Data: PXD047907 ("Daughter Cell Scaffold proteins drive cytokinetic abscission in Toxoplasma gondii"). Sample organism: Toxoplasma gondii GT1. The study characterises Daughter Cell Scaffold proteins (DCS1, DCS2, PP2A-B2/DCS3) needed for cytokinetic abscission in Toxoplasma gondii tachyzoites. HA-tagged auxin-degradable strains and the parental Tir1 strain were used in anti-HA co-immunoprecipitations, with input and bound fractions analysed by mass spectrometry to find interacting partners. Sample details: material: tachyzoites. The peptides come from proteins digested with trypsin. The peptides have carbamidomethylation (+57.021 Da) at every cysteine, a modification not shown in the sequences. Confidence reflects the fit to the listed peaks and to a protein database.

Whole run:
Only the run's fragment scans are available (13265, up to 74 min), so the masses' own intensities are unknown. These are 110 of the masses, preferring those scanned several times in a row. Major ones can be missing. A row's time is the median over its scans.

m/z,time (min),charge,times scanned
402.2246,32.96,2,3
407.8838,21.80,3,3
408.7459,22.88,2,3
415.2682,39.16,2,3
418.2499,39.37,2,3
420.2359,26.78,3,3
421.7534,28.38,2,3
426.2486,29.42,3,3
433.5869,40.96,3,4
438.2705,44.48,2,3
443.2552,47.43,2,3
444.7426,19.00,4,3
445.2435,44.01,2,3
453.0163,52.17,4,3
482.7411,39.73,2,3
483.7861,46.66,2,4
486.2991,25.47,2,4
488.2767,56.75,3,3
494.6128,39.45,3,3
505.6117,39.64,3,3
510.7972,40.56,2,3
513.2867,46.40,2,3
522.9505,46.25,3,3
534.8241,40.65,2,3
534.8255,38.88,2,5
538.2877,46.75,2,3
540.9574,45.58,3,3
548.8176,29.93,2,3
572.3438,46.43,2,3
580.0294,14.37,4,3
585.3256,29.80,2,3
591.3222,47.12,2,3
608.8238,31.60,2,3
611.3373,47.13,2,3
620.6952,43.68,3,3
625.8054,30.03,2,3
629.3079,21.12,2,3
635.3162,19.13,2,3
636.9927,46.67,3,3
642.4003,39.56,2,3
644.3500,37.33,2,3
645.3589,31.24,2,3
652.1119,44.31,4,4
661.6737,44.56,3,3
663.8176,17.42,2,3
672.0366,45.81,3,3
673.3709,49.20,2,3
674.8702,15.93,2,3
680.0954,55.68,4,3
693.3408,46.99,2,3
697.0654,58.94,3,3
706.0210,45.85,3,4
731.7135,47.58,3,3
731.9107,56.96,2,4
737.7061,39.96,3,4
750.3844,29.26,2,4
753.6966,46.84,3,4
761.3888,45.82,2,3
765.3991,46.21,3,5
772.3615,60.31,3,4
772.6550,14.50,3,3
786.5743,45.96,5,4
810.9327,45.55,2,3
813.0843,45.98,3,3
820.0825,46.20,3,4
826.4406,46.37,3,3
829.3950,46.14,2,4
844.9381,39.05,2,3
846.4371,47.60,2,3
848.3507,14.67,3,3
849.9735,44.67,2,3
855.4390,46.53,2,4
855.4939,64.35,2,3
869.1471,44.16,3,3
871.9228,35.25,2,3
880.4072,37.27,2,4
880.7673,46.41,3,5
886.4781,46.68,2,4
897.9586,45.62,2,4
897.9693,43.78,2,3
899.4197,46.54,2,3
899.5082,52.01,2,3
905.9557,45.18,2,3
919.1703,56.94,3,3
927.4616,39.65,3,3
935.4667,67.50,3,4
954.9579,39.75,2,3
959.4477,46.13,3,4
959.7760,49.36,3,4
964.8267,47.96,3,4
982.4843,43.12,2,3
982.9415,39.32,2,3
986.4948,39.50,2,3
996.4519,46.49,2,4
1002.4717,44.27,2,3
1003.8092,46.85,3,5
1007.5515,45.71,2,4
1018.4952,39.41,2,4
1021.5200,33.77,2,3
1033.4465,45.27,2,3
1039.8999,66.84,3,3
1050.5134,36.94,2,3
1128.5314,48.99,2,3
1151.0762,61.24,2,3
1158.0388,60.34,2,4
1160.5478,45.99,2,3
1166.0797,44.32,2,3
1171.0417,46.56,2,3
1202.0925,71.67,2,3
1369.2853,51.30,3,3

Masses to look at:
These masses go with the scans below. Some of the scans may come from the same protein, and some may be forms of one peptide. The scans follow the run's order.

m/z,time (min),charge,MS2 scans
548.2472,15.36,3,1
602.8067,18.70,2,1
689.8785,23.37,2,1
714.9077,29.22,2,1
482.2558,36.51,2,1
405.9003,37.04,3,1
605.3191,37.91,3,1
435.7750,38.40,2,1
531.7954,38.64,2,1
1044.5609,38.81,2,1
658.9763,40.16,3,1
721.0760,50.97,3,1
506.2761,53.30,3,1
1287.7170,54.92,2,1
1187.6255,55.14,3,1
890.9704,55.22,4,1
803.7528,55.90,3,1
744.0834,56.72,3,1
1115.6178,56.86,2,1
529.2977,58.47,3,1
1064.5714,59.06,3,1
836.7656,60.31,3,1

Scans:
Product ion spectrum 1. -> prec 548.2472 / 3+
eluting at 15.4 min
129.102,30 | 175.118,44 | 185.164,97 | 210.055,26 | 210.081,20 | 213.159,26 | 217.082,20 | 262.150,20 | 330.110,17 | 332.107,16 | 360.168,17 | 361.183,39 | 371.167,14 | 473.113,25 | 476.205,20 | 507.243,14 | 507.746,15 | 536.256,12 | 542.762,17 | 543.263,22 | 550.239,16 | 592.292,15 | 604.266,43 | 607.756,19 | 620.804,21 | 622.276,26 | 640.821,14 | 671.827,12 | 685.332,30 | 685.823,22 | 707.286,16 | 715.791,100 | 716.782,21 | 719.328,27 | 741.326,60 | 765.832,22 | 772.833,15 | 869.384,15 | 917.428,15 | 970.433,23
What each peak is:
175.118 y1 +R
361.183 y3 +AD
476.205 y4 +D
604.266 y5 +Q
741.326 y6 +H
371.167 y6^2+
869.384 y7 +Q
970.433 y8 +T
550.239 y9^2+ +E
607.756 y10^2+ +D
715.791 y12^2+ +SE
213.159 b2 +VL
185.164 a2
217.082 int SE
332.107 int SED
Proposed sequence: VLSEDETQHQDADR
Match confidence: 0.99
Competing matches: none close

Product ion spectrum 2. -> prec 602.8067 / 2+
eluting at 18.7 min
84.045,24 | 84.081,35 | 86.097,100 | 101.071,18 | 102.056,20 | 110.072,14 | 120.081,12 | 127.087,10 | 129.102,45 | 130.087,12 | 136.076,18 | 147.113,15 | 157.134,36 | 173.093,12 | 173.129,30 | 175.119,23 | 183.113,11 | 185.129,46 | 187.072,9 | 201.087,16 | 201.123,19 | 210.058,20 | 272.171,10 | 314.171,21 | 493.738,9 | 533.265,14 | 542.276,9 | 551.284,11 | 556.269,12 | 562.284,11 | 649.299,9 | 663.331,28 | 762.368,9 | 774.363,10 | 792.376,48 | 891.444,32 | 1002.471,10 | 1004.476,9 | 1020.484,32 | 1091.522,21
What each peak is:
147.113 y1 +K
562.284 y5
663.331 y6 +T
792.376 y7 +E
891.444 y8 +V
1020.484 y9 +E
1091.522 y10 +A
185.129 b2 +IA
314.171 b3 +E
129.102 y1-18
130.087 y1-17
774.363 y7-18
1002.471 y9-18
157.134 a2
173.093 int AT
201.087 int AE
84.045 immonium E-18
84.081 immonium K-17
86.097 immonium L/I
102.056 immonium E
Proposed sequence: IAEVETNATEK
Match confidence: 0.99
Competing matches: none close

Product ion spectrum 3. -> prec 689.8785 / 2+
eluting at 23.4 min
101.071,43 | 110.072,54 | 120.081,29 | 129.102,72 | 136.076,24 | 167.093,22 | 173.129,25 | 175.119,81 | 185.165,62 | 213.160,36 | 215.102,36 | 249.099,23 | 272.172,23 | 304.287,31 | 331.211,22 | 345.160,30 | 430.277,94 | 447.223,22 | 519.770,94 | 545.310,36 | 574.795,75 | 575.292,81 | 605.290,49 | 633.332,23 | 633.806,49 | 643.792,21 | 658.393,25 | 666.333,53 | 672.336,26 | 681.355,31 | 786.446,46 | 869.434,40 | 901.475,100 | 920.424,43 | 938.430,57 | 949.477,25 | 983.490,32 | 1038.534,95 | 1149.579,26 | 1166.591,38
What each peak is:
175.119 y1 +R
331.211 y3 +GV
430.277 y4 +V
545.310 y5 +D
658.393 y6 +I
786.446 y7 +Q
901.475 y8 +D
1038.534 y9 +H
519.770 y9^2+
1166.591 y10 +Q
633.332 y11^2+ +V
213.160 b2 +IV
949.477 b8
1149.579 y10-17
574.795 y10-18^2+
575.292 b5-18
185.165 a2
681.355 parent-17^2+
215.102 int DV
101.071 immonium Q
110.072 immonium H
Proposed sequence: IVQHDQIDVGVR
Match confidence: 0.99
Competing matches: none close

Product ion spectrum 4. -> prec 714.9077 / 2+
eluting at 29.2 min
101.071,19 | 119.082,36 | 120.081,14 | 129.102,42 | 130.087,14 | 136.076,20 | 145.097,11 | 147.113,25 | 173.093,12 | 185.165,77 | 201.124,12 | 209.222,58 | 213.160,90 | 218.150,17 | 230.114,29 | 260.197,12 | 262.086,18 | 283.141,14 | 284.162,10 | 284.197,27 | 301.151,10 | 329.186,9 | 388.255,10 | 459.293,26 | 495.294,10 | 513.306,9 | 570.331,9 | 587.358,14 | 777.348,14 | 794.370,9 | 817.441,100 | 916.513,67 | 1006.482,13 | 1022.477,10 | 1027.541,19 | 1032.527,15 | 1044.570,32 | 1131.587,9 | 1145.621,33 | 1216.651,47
What each peak is:
147.113 y1 +K
260.197 y2 +L
388.255 y3 +Q
459.293 y4 +A
587.358 y5 +Q
817.441 y7 +TE
916.513 y8 +V
1044.570 y9 +Q
1145.621 y10 +T
1216.651 y11 +A
213.160 b2 +VL
284.197 b3 +A
513.306 b5 +TQ
129.102 y1-18
130.087 y1-17
570.331 y5-17
1027.541 y9-17
495.294 b5-18
185.165 a2
145.097 int AT-28
173.093 int AT
201.124 int VT
230.114 int TQ
283.141 int ATQ-18
301.151 int ATQ
101.071 immonium Q
Proposed sequence: VLATQVTEQAQLK
Match confidence: 0.99
Competing matches: none close

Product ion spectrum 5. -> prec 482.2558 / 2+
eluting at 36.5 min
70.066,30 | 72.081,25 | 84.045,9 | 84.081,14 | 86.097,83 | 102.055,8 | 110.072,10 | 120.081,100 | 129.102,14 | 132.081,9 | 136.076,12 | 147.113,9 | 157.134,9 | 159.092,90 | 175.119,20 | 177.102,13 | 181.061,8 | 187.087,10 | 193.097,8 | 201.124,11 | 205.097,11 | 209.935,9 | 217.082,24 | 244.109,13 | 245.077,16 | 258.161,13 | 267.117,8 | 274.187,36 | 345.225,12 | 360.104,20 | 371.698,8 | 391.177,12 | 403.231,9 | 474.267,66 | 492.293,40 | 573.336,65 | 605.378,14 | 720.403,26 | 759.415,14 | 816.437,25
What each peak is:
175.119 y1 +R
274.187 y2 +V
403.231 y3 +E
474.267 y4 +A
573.336 y5 +V
759.415 y6 +W
816.437 y7 +G
205.097 b2 +FG
391.177 b3 +W
371.698 y6-17^2+
187.087 b2-18
177.102 a2
244.109 int GW
72.081 immonium V
84.045 immonium E-18
102.055 immonium E
120.081 immonium F
159.092 immonium W
Proposed sequence: FGWVAEVR
Match confidence: 0.99
Competing matches: none close

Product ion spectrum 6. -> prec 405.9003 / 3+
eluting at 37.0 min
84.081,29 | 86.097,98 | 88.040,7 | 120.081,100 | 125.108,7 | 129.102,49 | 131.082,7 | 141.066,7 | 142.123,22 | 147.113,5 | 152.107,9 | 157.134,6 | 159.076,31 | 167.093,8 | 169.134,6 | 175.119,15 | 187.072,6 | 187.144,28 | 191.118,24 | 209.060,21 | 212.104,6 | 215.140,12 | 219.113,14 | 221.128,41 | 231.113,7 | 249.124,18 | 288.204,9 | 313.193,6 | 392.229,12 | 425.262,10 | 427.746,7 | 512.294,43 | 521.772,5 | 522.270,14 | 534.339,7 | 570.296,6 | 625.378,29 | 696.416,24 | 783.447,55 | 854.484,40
What each peak is:
175.119 y1 +R
288.204 y2 +L
425.262 y3 +H
512.294 y4 +S
625.378 y5 +L
313.193 y5^2+
696.416 y6 +A
783.447 y7 +S
392.229 y7^2+
854.484 y8 +A
427.746 y8^2+
215.140 b2 +LT
187.144 a2
131.082 int AS-28
141.066 int AS-18
159.076 int AS
191.118 int FA-28
219.113 int FA
221.128 int TF-28
231.113 int TF-18
249.124 int TF
86.097 immonium L/I
120.081 immonium F
Proposed sequence: LTFASALSHLR
Match confidence: 0.99
Competing matches: none close

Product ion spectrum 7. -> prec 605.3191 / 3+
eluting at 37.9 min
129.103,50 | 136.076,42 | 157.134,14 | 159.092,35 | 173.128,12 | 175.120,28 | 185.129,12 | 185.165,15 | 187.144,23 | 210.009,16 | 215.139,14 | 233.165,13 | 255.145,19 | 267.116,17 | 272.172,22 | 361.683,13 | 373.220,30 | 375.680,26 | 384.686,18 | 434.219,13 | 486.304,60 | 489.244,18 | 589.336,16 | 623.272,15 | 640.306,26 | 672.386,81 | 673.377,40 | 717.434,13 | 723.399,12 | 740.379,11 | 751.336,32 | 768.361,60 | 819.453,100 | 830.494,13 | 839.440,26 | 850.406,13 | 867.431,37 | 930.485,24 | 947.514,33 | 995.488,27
What each peak is:
175.120 y1 +R
272.172 y2 +P
373.220 y3 +T
486.304 y4 +L
672.386 y5 +W
819.453 y6 +F
947.514 y7 +Q
640.306 b5
768.361 b6 +Q
384.686 b6^2+
867.431 b7 +V
434.219 b7^2+
995.488 b8 +Q
255.145 y2-17
930.485 y7-17
623.272 b5-17
751.336 b6-17
375.680 b6-18^2+
850.406 b7-17
489.244 b8-18^2+
839.440 a7
187.144 int LT-28
215.139 int LT
159.092 immonium W
Proposed sequence: QERPEQVQFWLTPR
Match confidence: 0.99
Competing matches: none close

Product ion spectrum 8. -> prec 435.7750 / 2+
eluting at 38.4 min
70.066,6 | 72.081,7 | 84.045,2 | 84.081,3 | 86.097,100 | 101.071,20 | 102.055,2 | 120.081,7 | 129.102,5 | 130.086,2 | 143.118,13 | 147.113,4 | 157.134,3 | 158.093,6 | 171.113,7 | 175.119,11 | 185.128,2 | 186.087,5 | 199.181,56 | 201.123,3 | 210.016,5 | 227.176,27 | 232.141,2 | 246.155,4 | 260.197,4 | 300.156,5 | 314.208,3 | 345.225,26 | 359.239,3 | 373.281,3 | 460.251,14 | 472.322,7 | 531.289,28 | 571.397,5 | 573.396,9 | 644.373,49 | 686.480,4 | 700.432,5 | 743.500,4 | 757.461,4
What each peak is:
175.119 y1 +R
232.141 y2 +G
345.225 y3 +L
460.251 y4 +D
531.289 y5 +A
644.373 y6 +L
757.461 y7 +L
227.176 b2 +LL
158.093 y1-17
199.181 a2
143.118 int LG-28
157.134 int LA-28
171.113 int LG
185.128 int LA
300.156 int LAD
86.097 immonium L/I
Proposed sequence: LLLADLGR
Match confidence: 0.99
Competing matches: none close

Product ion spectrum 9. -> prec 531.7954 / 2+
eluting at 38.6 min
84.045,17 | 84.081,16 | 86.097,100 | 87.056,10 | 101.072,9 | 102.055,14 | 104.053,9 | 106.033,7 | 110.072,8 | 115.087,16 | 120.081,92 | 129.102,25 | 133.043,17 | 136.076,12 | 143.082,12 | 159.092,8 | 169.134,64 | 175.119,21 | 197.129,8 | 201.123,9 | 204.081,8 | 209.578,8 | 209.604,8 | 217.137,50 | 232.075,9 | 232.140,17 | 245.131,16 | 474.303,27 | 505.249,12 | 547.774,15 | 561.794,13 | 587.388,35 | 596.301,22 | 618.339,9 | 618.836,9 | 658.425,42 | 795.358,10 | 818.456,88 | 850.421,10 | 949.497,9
What each peak is:
175.119 y1 +R
474.303 y4 +SVL
587.388 y5 +L
658.425 y6 +A
818.456 y7 +C
949.497 y8 +M
245.131 b2 +LM
217.137 a2
201.123 int LS
204.081 int CA-28
232.075 int CA
86.097 immonium L/I
104.053 immonium M
133.043 immonium C(cam)
Proposed sequence: LMCALSVLR
Match confidence: 0.99
Competing matches: none close

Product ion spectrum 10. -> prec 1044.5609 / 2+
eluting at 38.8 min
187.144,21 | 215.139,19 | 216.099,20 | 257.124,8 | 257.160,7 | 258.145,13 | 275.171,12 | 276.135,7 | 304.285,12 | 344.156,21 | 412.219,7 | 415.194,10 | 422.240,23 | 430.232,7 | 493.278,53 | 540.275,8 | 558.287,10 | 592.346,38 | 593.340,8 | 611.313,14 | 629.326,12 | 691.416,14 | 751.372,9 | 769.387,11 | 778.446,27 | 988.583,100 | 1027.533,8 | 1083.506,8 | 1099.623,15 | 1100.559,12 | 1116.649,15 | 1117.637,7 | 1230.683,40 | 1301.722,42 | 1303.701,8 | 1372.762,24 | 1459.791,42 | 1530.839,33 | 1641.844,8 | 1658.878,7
What each peak is:
275.171 y2 +QK
422.240 y3 +F
493.278 y4 +A
592.346 y5 +V
691.416 y6 +V
778.446 y7 +S
988.583 y9 +PL
1116.649 y10 +Q
1230.683 y11 +N
1301.722 y12 +A
1372.762 y13 +A
1459.791 y14 +S
1530.839 y15 +A
1658.878 y16 +Q
215.139 b2 +TL
430.232 b4 +SQ
558.287 b5 +Q
629.326 b6 +A
257.160 y2-18
258.145 y2-17
1099.623 y10-17
412.219 b4-18
540.275 b5-18
611.313 b6-18
769.387 b8-18
1083.506 b11-17
187.144 a2
216.099 int SQ
257.124 int QQ
276.135 int FQ
344.156 int SQQ
415.194 int SQQA
Proposed sequence: TLSQQASAANQPLSVVAFQK
Match confidence: 0.99
Competing matches: none close

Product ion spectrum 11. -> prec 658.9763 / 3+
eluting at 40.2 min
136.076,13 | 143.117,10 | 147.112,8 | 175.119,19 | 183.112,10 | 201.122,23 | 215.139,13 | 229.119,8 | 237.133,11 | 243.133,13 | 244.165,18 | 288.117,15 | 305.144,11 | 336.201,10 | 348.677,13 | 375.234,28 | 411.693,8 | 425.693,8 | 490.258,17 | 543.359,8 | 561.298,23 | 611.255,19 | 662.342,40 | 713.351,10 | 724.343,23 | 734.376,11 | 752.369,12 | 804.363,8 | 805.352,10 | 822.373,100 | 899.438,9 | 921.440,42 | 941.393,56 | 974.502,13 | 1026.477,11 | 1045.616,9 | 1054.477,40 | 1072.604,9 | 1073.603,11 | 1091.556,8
What each peak is:
175.119 y1 +R
375.234 y3 +LS
490.258 y4 +D
561.298 y5 +A
662.342 y6 +T
822.373 y7 +C
411.693 y7^2+
921.440 y8 +V
1091.556 y10 +GL
237.133 b2 +VH
336.201 b3 +V
611.255 b5 +CD
724.343 b6 +I
941.393 b8 +CG
1054.477 b9 +L
804.363 y7-18
805.352 y7-17
1026.477 a9
183.112 int LS-18
201.122 int LS
229.119 int DI
288.117 int TAD
Proposed sequence: VHVCDICGLVCTADLSR
Match confidence: 0.99
Competing matches: none close

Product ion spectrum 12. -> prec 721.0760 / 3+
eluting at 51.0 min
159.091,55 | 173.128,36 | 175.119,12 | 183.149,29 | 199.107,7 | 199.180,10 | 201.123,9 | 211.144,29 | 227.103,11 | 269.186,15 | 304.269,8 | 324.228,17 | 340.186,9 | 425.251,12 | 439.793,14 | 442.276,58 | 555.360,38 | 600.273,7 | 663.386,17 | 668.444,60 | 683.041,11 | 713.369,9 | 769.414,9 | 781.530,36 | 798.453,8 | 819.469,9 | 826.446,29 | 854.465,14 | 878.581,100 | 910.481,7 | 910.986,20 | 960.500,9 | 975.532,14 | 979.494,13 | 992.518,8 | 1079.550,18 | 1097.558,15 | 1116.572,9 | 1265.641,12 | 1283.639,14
What each peak is:
175.119 y1 +R
442.276 y4 +PAV
555.360 y5 +L
668.444 y6 +L
781.530 y7 +L
878.581 y8 +P
439.793 y8^2+
663.386 b6
826.446 b7 +Y
1097.558 b10 +PSS
1283.639 b11 +W
425.251 y4-17
992.518 b9-18
1079.550 b10-18
1265.641 b11-18
199.180 a2
798.453 a7
183.149 int PL-28
211.144 int PL
324.228 int PLL
159.091 immonium W
Proposed sequence: LIALHDYPSSWPLLLPAVR
Match confidence: 0.99
Competing matches: none close

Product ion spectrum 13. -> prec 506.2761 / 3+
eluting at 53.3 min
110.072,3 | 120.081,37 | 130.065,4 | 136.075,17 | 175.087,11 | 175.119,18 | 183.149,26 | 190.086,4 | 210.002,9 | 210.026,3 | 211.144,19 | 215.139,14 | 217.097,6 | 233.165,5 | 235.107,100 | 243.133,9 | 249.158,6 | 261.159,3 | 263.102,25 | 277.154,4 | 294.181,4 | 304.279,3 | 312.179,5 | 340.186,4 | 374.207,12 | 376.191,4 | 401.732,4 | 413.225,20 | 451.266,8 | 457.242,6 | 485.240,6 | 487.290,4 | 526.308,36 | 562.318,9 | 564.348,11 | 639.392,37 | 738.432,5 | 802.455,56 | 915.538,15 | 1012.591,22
What each peak is:
175.119 y1 +R
312.179 y2 +H
413.225 y3 +T
526.308 y4 +L
639.392 y5 +L
802.455 y6 +Y
401.732 y6^2+
915.538 y7 +L
1012.591 y8 +P
263.102 b2 +DF
562.318 y9-18^2+
235.107 a2
183.149 int PL-28
211.144 int PL
215.139 int LT
233.165 int FL-28
243.133 int LE
249.158 int LY-28
261.159 int FL
277.154 int LY
340.186 int LEP
374.207 int PLY
487.290 int PLYL
110.072 immonium H
120.081 immonium F
136.075 immonium Y
Proposed sequence: DFLEPLYLLTHR
Match confidence: 0.99
Competing matches: none close

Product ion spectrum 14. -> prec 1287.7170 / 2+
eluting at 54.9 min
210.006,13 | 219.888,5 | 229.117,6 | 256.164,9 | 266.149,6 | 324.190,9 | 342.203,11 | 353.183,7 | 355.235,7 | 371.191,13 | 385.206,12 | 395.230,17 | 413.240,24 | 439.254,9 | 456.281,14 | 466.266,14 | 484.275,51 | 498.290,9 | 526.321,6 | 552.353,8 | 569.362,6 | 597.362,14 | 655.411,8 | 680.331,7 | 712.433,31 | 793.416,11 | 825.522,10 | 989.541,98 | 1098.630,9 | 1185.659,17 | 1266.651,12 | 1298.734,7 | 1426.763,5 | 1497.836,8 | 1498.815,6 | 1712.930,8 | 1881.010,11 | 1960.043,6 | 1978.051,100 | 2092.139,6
What each peak is:
655.411 y6
712.433 y7 +G
825.522 y8 +L
1098.630 y10 +SW
1185.659 y11 +S
1298.734 y12 +I
1497.836 y14 +AQ
1712.930 y16 +SQ
1881.010 y18 +PA
1978.051 y19 +P
989.541 y19^2+
229.117 b2 +EV
342.203 b3 +L
413.240 b4 +A
484.275 b5 +A
597.362 b6 +L
1960.043 y19-18
324.190 b3-18
395.230 b4-18
466.266 b5-18
456.281 a5
569.362 a6
256.164 int LAA
266.149 int PPA
353.183 int PPAS
355.235 int VLAA
Proposed sequence: EVLAALPPASQAQISSWLGPVQLAK
Match confidence: 0.99
Competing matches: none close

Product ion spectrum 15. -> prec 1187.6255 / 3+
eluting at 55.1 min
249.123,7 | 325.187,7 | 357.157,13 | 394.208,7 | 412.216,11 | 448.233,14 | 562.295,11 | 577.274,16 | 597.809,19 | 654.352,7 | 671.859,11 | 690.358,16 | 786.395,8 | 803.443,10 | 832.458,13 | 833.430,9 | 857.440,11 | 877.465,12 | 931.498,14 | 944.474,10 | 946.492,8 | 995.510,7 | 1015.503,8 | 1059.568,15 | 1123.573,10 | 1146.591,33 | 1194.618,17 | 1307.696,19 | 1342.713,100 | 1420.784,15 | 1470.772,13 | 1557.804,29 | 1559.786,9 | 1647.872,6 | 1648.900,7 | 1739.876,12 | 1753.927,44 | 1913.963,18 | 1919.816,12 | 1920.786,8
What each peak is:
448.233 y3 +CIR
577.274 y4 +E
690.358 y5 +L
803.443 y6 +L
931.498 y7 +Q
1059.568 y8 +Q
1146.591 y9 +S
1342.713 y11 +PV
671.859 y11^2+
1470.772 y12 +Q
1557.804 y13 +S
1753.927 y15 +PV
877.465 y15^2+
1913.963 y16 +C
249.123 b2 +TF
832.458 b7
995.510 b8 +Y
1123.573 b9 +Q
562.295 b9^2+
1194.618 b10 +A
597.809 b10^2+
1307.696 b11 +L
654.352 b11^2+
1420.784 b12 +I
1647.872 y28-18^2+
325.187 int QPV
357.157 int VCP
412.216 int PVSQ
Proposed sequence: TFIKDNIYQALIQVCPVSQPVSQQLLECIR
Match confidence: 0.99
Competing matches: none close

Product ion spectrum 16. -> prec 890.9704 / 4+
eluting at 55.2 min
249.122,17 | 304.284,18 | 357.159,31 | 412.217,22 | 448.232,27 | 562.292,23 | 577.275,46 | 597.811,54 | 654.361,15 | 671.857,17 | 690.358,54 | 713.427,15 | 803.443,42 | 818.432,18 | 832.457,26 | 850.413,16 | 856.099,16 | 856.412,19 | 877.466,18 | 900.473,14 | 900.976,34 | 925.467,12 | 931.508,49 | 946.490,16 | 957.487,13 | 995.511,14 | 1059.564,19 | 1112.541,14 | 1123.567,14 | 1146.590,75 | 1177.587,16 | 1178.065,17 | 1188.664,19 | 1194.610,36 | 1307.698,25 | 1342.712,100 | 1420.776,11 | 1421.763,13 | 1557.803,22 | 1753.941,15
The same neutral mass as scan 15, in a different charge state and at about the same time. Shared peaks include that scan's y7, y8, y9, y11, y11^2+, y13, y15 and y15^2+.
What each peak is:
448.232 y3 +CIR
577.275 y4 +E
690.358 y5 +L
803.443 y6 +L
931.508 y7 +Q
1059.564 y8 +Q
1146.590 y9 +S
1342.712 y11 +PV
671.857 y11^2+
1557.803 y13 +SQ
1753.941 y15 +PV
877.466 y15^2+
957.487 y16^2+ +C
1421.763 y24^2+
249.122 b2 +TF
832.457 b7
995.511 b8 +Y
1123.567 b9 +Q
562.292 b9^2+
1194.610 b10 +A
597.811 b10^2+
1307.698 b11 +L
654.361 b11^2+
1420.776 b12 +I
1177.587 b10-17
357.159 int VCP
412.217 int PVSQ
Proposed sequence: TFIKDNIYQALIQVCPVSQPVSQQLLECIR
Match confidence: 0.99
Competing matches: none close

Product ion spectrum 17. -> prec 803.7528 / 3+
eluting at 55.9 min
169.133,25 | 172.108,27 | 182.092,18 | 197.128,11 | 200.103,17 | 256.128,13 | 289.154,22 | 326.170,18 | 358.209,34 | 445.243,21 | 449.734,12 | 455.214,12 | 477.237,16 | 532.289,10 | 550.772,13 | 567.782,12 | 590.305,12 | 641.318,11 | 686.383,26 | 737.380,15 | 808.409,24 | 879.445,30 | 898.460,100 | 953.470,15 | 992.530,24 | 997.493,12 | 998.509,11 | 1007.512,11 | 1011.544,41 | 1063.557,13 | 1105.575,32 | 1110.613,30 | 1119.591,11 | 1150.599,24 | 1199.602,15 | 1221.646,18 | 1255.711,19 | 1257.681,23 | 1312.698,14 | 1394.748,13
What each peak is:
358.209 y3 +PNK
445.243 y4 +S
686.383 y6 +LQ
898.460 y8 +PD
449.734 y8^2+
1011.544 y9 +L
1110.613 y10 +V
1257.681 y11 +F
1394.748 y12 +H
1007.512 y17^2+
1105.575 y19^2+ +PV
200.103 b2 +QA
998.509 y17-18^2+
182.092 b2-18
997.493 b9-18
567.782 b10-18^2+
641.318 b11-18^2+
172.108 a2
169.133 int PV-28
197.128 int PV
326.170 int PVE
455.214 int PVEE
Proposed sequence: QAPVEEFLTHFVLPDLQSPNK
Match confidence: 0.99
Competing matches: none close

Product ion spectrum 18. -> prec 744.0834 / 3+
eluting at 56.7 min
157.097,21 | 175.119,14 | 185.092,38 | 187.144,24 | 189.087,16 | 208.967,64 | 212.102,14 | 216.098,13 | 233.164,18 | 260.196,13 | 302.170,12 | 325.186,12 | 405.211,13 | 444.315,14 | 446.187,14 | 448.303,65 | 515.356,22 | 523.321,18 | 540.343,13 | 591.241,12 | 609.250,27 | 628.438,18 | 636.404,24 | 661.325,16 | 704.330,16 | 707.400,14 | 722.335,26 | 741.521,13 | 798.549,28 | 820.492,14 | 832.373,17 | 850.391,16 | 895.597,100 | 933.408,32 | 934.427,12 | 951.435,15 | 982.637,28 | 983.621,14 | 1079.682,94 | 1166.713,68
What each peak is:
260.196 y2 +LK
187.144 y3^2+ +L
444.315 y4 +A
515.356 y5 +A
628.438 y6 +L
741.521 y7 +L
798.549 y8 +G
895.597 y9 +P
448.303 y9^2+
982.637 y10 +S
1079.682 y11 +P
540.343 y11^2+
1166.713 y12 +S
189.087 b2 +TS
446.187 b4 +EQ
609.250 b5 +Y
722.335 b6 +L
850.391 b7 +Q
951.435 b8 +T
591.241 b5-18
704.330 b6-18
832.373 b7-18
934.427 b8-17
157.097 int SP-28
185.092 int SP
302.170 int TIS
405.211 int QYL
523.321 int PGLLAA
Proposed sequence: TSEQYLQTISPSPGLLAALLK
Match confidence: 0.99
Competing matches: none close

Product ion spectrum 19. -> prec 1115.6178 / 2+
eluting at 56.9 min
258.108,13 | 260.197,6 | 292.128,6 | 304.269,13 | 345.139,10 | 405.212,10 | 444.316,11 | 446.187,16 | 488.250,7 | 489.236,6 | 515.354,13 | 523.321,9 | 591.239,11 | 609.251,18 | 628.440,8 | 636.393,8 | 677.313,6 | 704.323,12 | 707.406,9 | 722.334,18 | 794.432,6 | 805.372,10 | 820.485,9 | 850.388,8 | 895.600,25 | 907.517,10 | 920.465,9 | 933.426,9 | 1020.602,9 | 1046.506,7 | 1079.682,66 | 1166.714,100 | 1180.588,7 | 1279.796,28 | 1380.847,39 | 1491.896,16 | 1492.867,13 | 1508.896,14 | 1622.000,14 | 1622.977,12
Same neutral mass as scan 18, at another charge and at about the same time. The peaks in common include scan 18's b7, y2, y4, y5, y6, y9, y11 and y12.
What each peak is:
260.197 y2 +LK
444.316 y4 +AL
515.354 y5 +A
628.440 y6 +L
895.600 y9 +PGL
1079.682 y11 +PS
1166.714 y12 +S
1279.796 y13 +I
1380.847 y14 +T
1508.896 y15 +Q
1622.000 y16 +L
446.187 b4
609.251 b5 +Y
722.334 b6 +L
850.388 b7 +Q
1491.896 y15-17
591.239 b5-18
704.323 b6-18
933.426 b8-18
1046.506 b9-18
258.108 int EQ
292.128 int QY
345.139 int SEQ
405.212 int QYL
523.321 int PGLLAA
Proposed sequence: TSEQYLQTISPSPGLLAALLK
Match confidence: 0.99
Competing matches: none close

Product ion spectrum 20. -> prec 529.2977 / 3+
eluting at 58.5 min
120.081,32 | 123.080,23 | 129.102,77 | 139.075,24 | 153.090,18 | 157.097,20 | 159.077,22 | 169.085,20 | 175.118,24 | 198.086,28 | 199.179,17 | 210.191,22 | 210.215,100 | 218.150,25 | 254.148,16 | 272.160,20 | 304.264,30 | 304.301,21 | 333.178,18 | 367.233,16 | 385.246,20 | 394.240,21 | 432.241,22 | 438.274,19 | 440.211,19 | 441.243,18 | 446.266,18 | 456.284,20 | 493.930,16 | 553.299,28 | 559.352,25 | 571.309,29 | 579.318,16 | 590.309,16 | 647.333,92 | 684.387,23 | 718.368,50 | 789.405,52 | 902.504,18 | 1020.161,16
What each peak is:
218.150 y2 +AK
333.178 y3 +D
432.241 y4 +V
590.309 y6 +SA
647.333 y7 +G
718.368 y8 +A
789.405 y9 +A
902.504 y10 +L
571.309 b6
684.387 b7 +L
129.102 y1-18
553.299 b6-18
159.077 a2
272.160 a3
Proposed sequence: ADIISALLAAGSAVDAK
Match confidence: 0.99
Competing matches: none close

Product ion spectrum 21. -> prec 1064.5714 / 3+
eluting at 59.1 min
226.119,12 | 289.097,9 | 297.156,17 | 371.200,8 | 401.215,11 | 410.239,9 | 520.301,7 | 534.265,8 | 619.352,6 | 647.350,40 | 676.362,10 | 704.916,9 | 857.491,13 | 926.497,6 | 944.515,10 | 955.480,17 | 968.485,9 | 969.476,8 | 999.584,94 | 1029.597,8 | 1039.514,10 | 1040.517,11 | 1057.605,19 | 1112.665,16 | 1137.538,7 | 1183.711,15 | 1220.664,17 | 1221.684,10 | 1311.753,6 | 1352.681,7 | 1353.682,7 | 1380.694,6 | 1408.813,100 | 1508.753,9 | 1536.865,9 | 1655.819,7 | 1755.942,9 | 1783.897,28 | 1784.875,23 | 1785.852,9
What each peak is:
676.362 y6
999.584 y9 +PLL
1112.665 y10 +L
1183.711 y11 +A
1311.753 y12 +Q
1408.813 y13 +P
704.916 y13^2+
1536.865 y14 +Q
371.200 b3 +RVD
534.265 b4 +Y
647.350 b5 +L
857.491 b7 +PL
944.515 b8 +S
1057.605 b9 +L
1220.664 b10 +Y
1380.694 b11 +C
1508.753 b12 +Q
1655.819 b13 +F
1783.897 b14 +Q
1040.517 b17^2+ +PQA
926.497 b8-18
520.301 b9-18^2+
619.352 a5
226.119 int QP
289.097 int CQ
297.156 int PQA
410.239 int PQAL
Proposed sequence: RVDYLPLSLYCQFQPQALPLLTLSEAR
Match confidence: 0.99
Competing matches: none close

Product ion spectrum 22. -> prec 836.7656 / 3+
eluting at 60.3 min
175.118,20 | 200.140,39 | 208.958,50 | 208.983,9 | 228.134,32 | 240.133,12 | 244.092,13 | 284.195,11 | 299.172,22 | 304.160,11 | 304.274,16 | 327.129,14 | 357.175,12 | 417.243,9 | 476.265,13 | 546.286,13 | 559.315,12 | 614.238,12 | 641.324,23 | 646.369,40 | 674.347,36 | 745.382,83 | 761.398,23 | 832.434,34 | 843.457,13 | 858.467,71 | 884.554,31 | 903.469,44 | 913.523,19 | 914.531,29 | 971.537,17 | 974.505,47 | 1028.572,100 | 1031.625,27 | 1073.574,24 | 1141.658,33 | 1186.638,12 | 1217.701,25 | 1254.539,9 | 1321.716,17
What each peak is: none
Proposed sequence: unknown
Several fragments fit a peptide of similar m/z: IEKPIALENIAEIVAAADGIMVAR/3 at m/z 836.47, with y1 175.118, y4 476.265, y6 646.369, y7 761.398, y8 832.434, y9 903.469, y10 974.505, y11 1073.574

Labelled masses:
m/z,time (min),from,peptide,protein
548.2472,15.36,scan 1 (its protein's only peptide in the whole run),VLSEDETQHQDADR,Cytidine and deoxycytidylate deaminase zinc-binding region domain-containing protein (S7W6H2) (rests on one peptide)
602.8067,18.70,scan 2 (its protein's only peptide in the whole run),IAEVETNATEK,Mitogen-activated protein kinase (S7VY76) (rests on one peptide)
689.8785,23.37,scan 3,IVQHDQIDVGVR,Importin-beta N-terminal domain-containing protein (S7UWB9)
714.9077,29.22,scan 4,VLATQVTEQAQLK,Importin-beta N-terminal domain-containing protein (S7UWB9)
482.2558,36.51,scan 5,FGWVAEVR,DNA-directed RNA polymerase subunit beta (A0A125YPG5)
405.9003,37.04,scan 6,LTFASALSHLR,DNA-directed RNA polymerase subunit beta (A0A125YPG5)
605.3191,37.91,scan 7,QERPEQVQFWLTPR,Importin-beta N-terminal domain-containing protein (S7UWB9)
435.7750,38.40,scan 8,LLLADLGR,DNA-directed RNA polymerase subunit beta (A0A125YPG5)
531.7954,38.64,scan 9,LMCALSVLR,Importin-beta N-terminal domain-containing protein (S7UWB9)
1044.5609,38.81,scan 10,TLSQQASAANQPLSVVAFQK,Importin-beta N-terminal domain-containing protein (S7UWB9)
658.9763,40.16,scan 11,VHVCDICGLVCTADLSR,DNA-directed RNA polymerase subunit beta (A0A125YPG5)
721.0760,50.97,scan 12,LIALHDYPSSWPLLLPAVR,Importin-beta N-terminal domain-containing protein (S7UWB9)
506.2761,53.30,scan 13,DFLEPLYLLTHR,Importin-beta N-terminal domain-containing protein (S7UWB9)
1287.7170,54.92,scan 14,EVLAALPPASQAQISSWLGPVQLAK,Importin-beta N-terminal domain-containing protein (S7UWB9)
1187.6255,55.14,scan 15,TFIKDNIYQALIQVCPVSQPVSQQLLECIR,Importin-beta N-terminal domain-containing protein (S7UWB9)
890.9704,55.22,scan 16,TFIKDNIYQALIQVCPVSQPVSQQLLECIR,Importin-beta N-terminal domain-containing protein (S7UWB9)
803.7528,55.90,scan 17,QAPVEEFLTHFVLPDLQSPNK,Importin-beta N-terminal domain-containing protein (S7UWB9)
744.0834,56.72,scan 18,TSEQYLQTISPSPGLLAALLK,Importin-beta N-terminal domain-containing protein (S7UWB9)
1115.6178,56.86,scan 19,TSEQYLQTISPSPGLLAALLK,Importin-beta N-terminal domain-containing protein (S7UWB9)
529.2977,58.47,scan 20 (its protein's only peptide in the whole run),ADIISALLAAGSAVDAK,Ankyrin repeat-containing protein (S7UYH5) (rests on one peptide)
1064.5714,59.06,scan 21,RVDYLPLSLYCQFQPQALPLLTLSEAR,Ribosome biogenesis protein BOP1 homolog (S7UGJ2)
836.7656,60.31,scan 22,not assigned,-

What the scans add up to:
- Scans 3, 4, 7, 9, 10, 12, 13, 14, 15, 16, 17, 18 and 19: 11 peptides of Importin-beta N-terminal domain-containing protein (TGGT1_223540, S7UWB9). These scans cover residues 28-60, 105-153, 165-173, 342-355, 443-454, 461-480, 501-521, 950-962 and 1051-1075 of its 1095 residues.
- Scans 5, 6, 8 and 11: 4 peptides of DNA-directed RNA polymerase subunit beta (TGGT1_258210, A0A125YPG5). These scans cover residues 288-295, 445-452, 547-557 and 1199-1215 of its 1259 residues.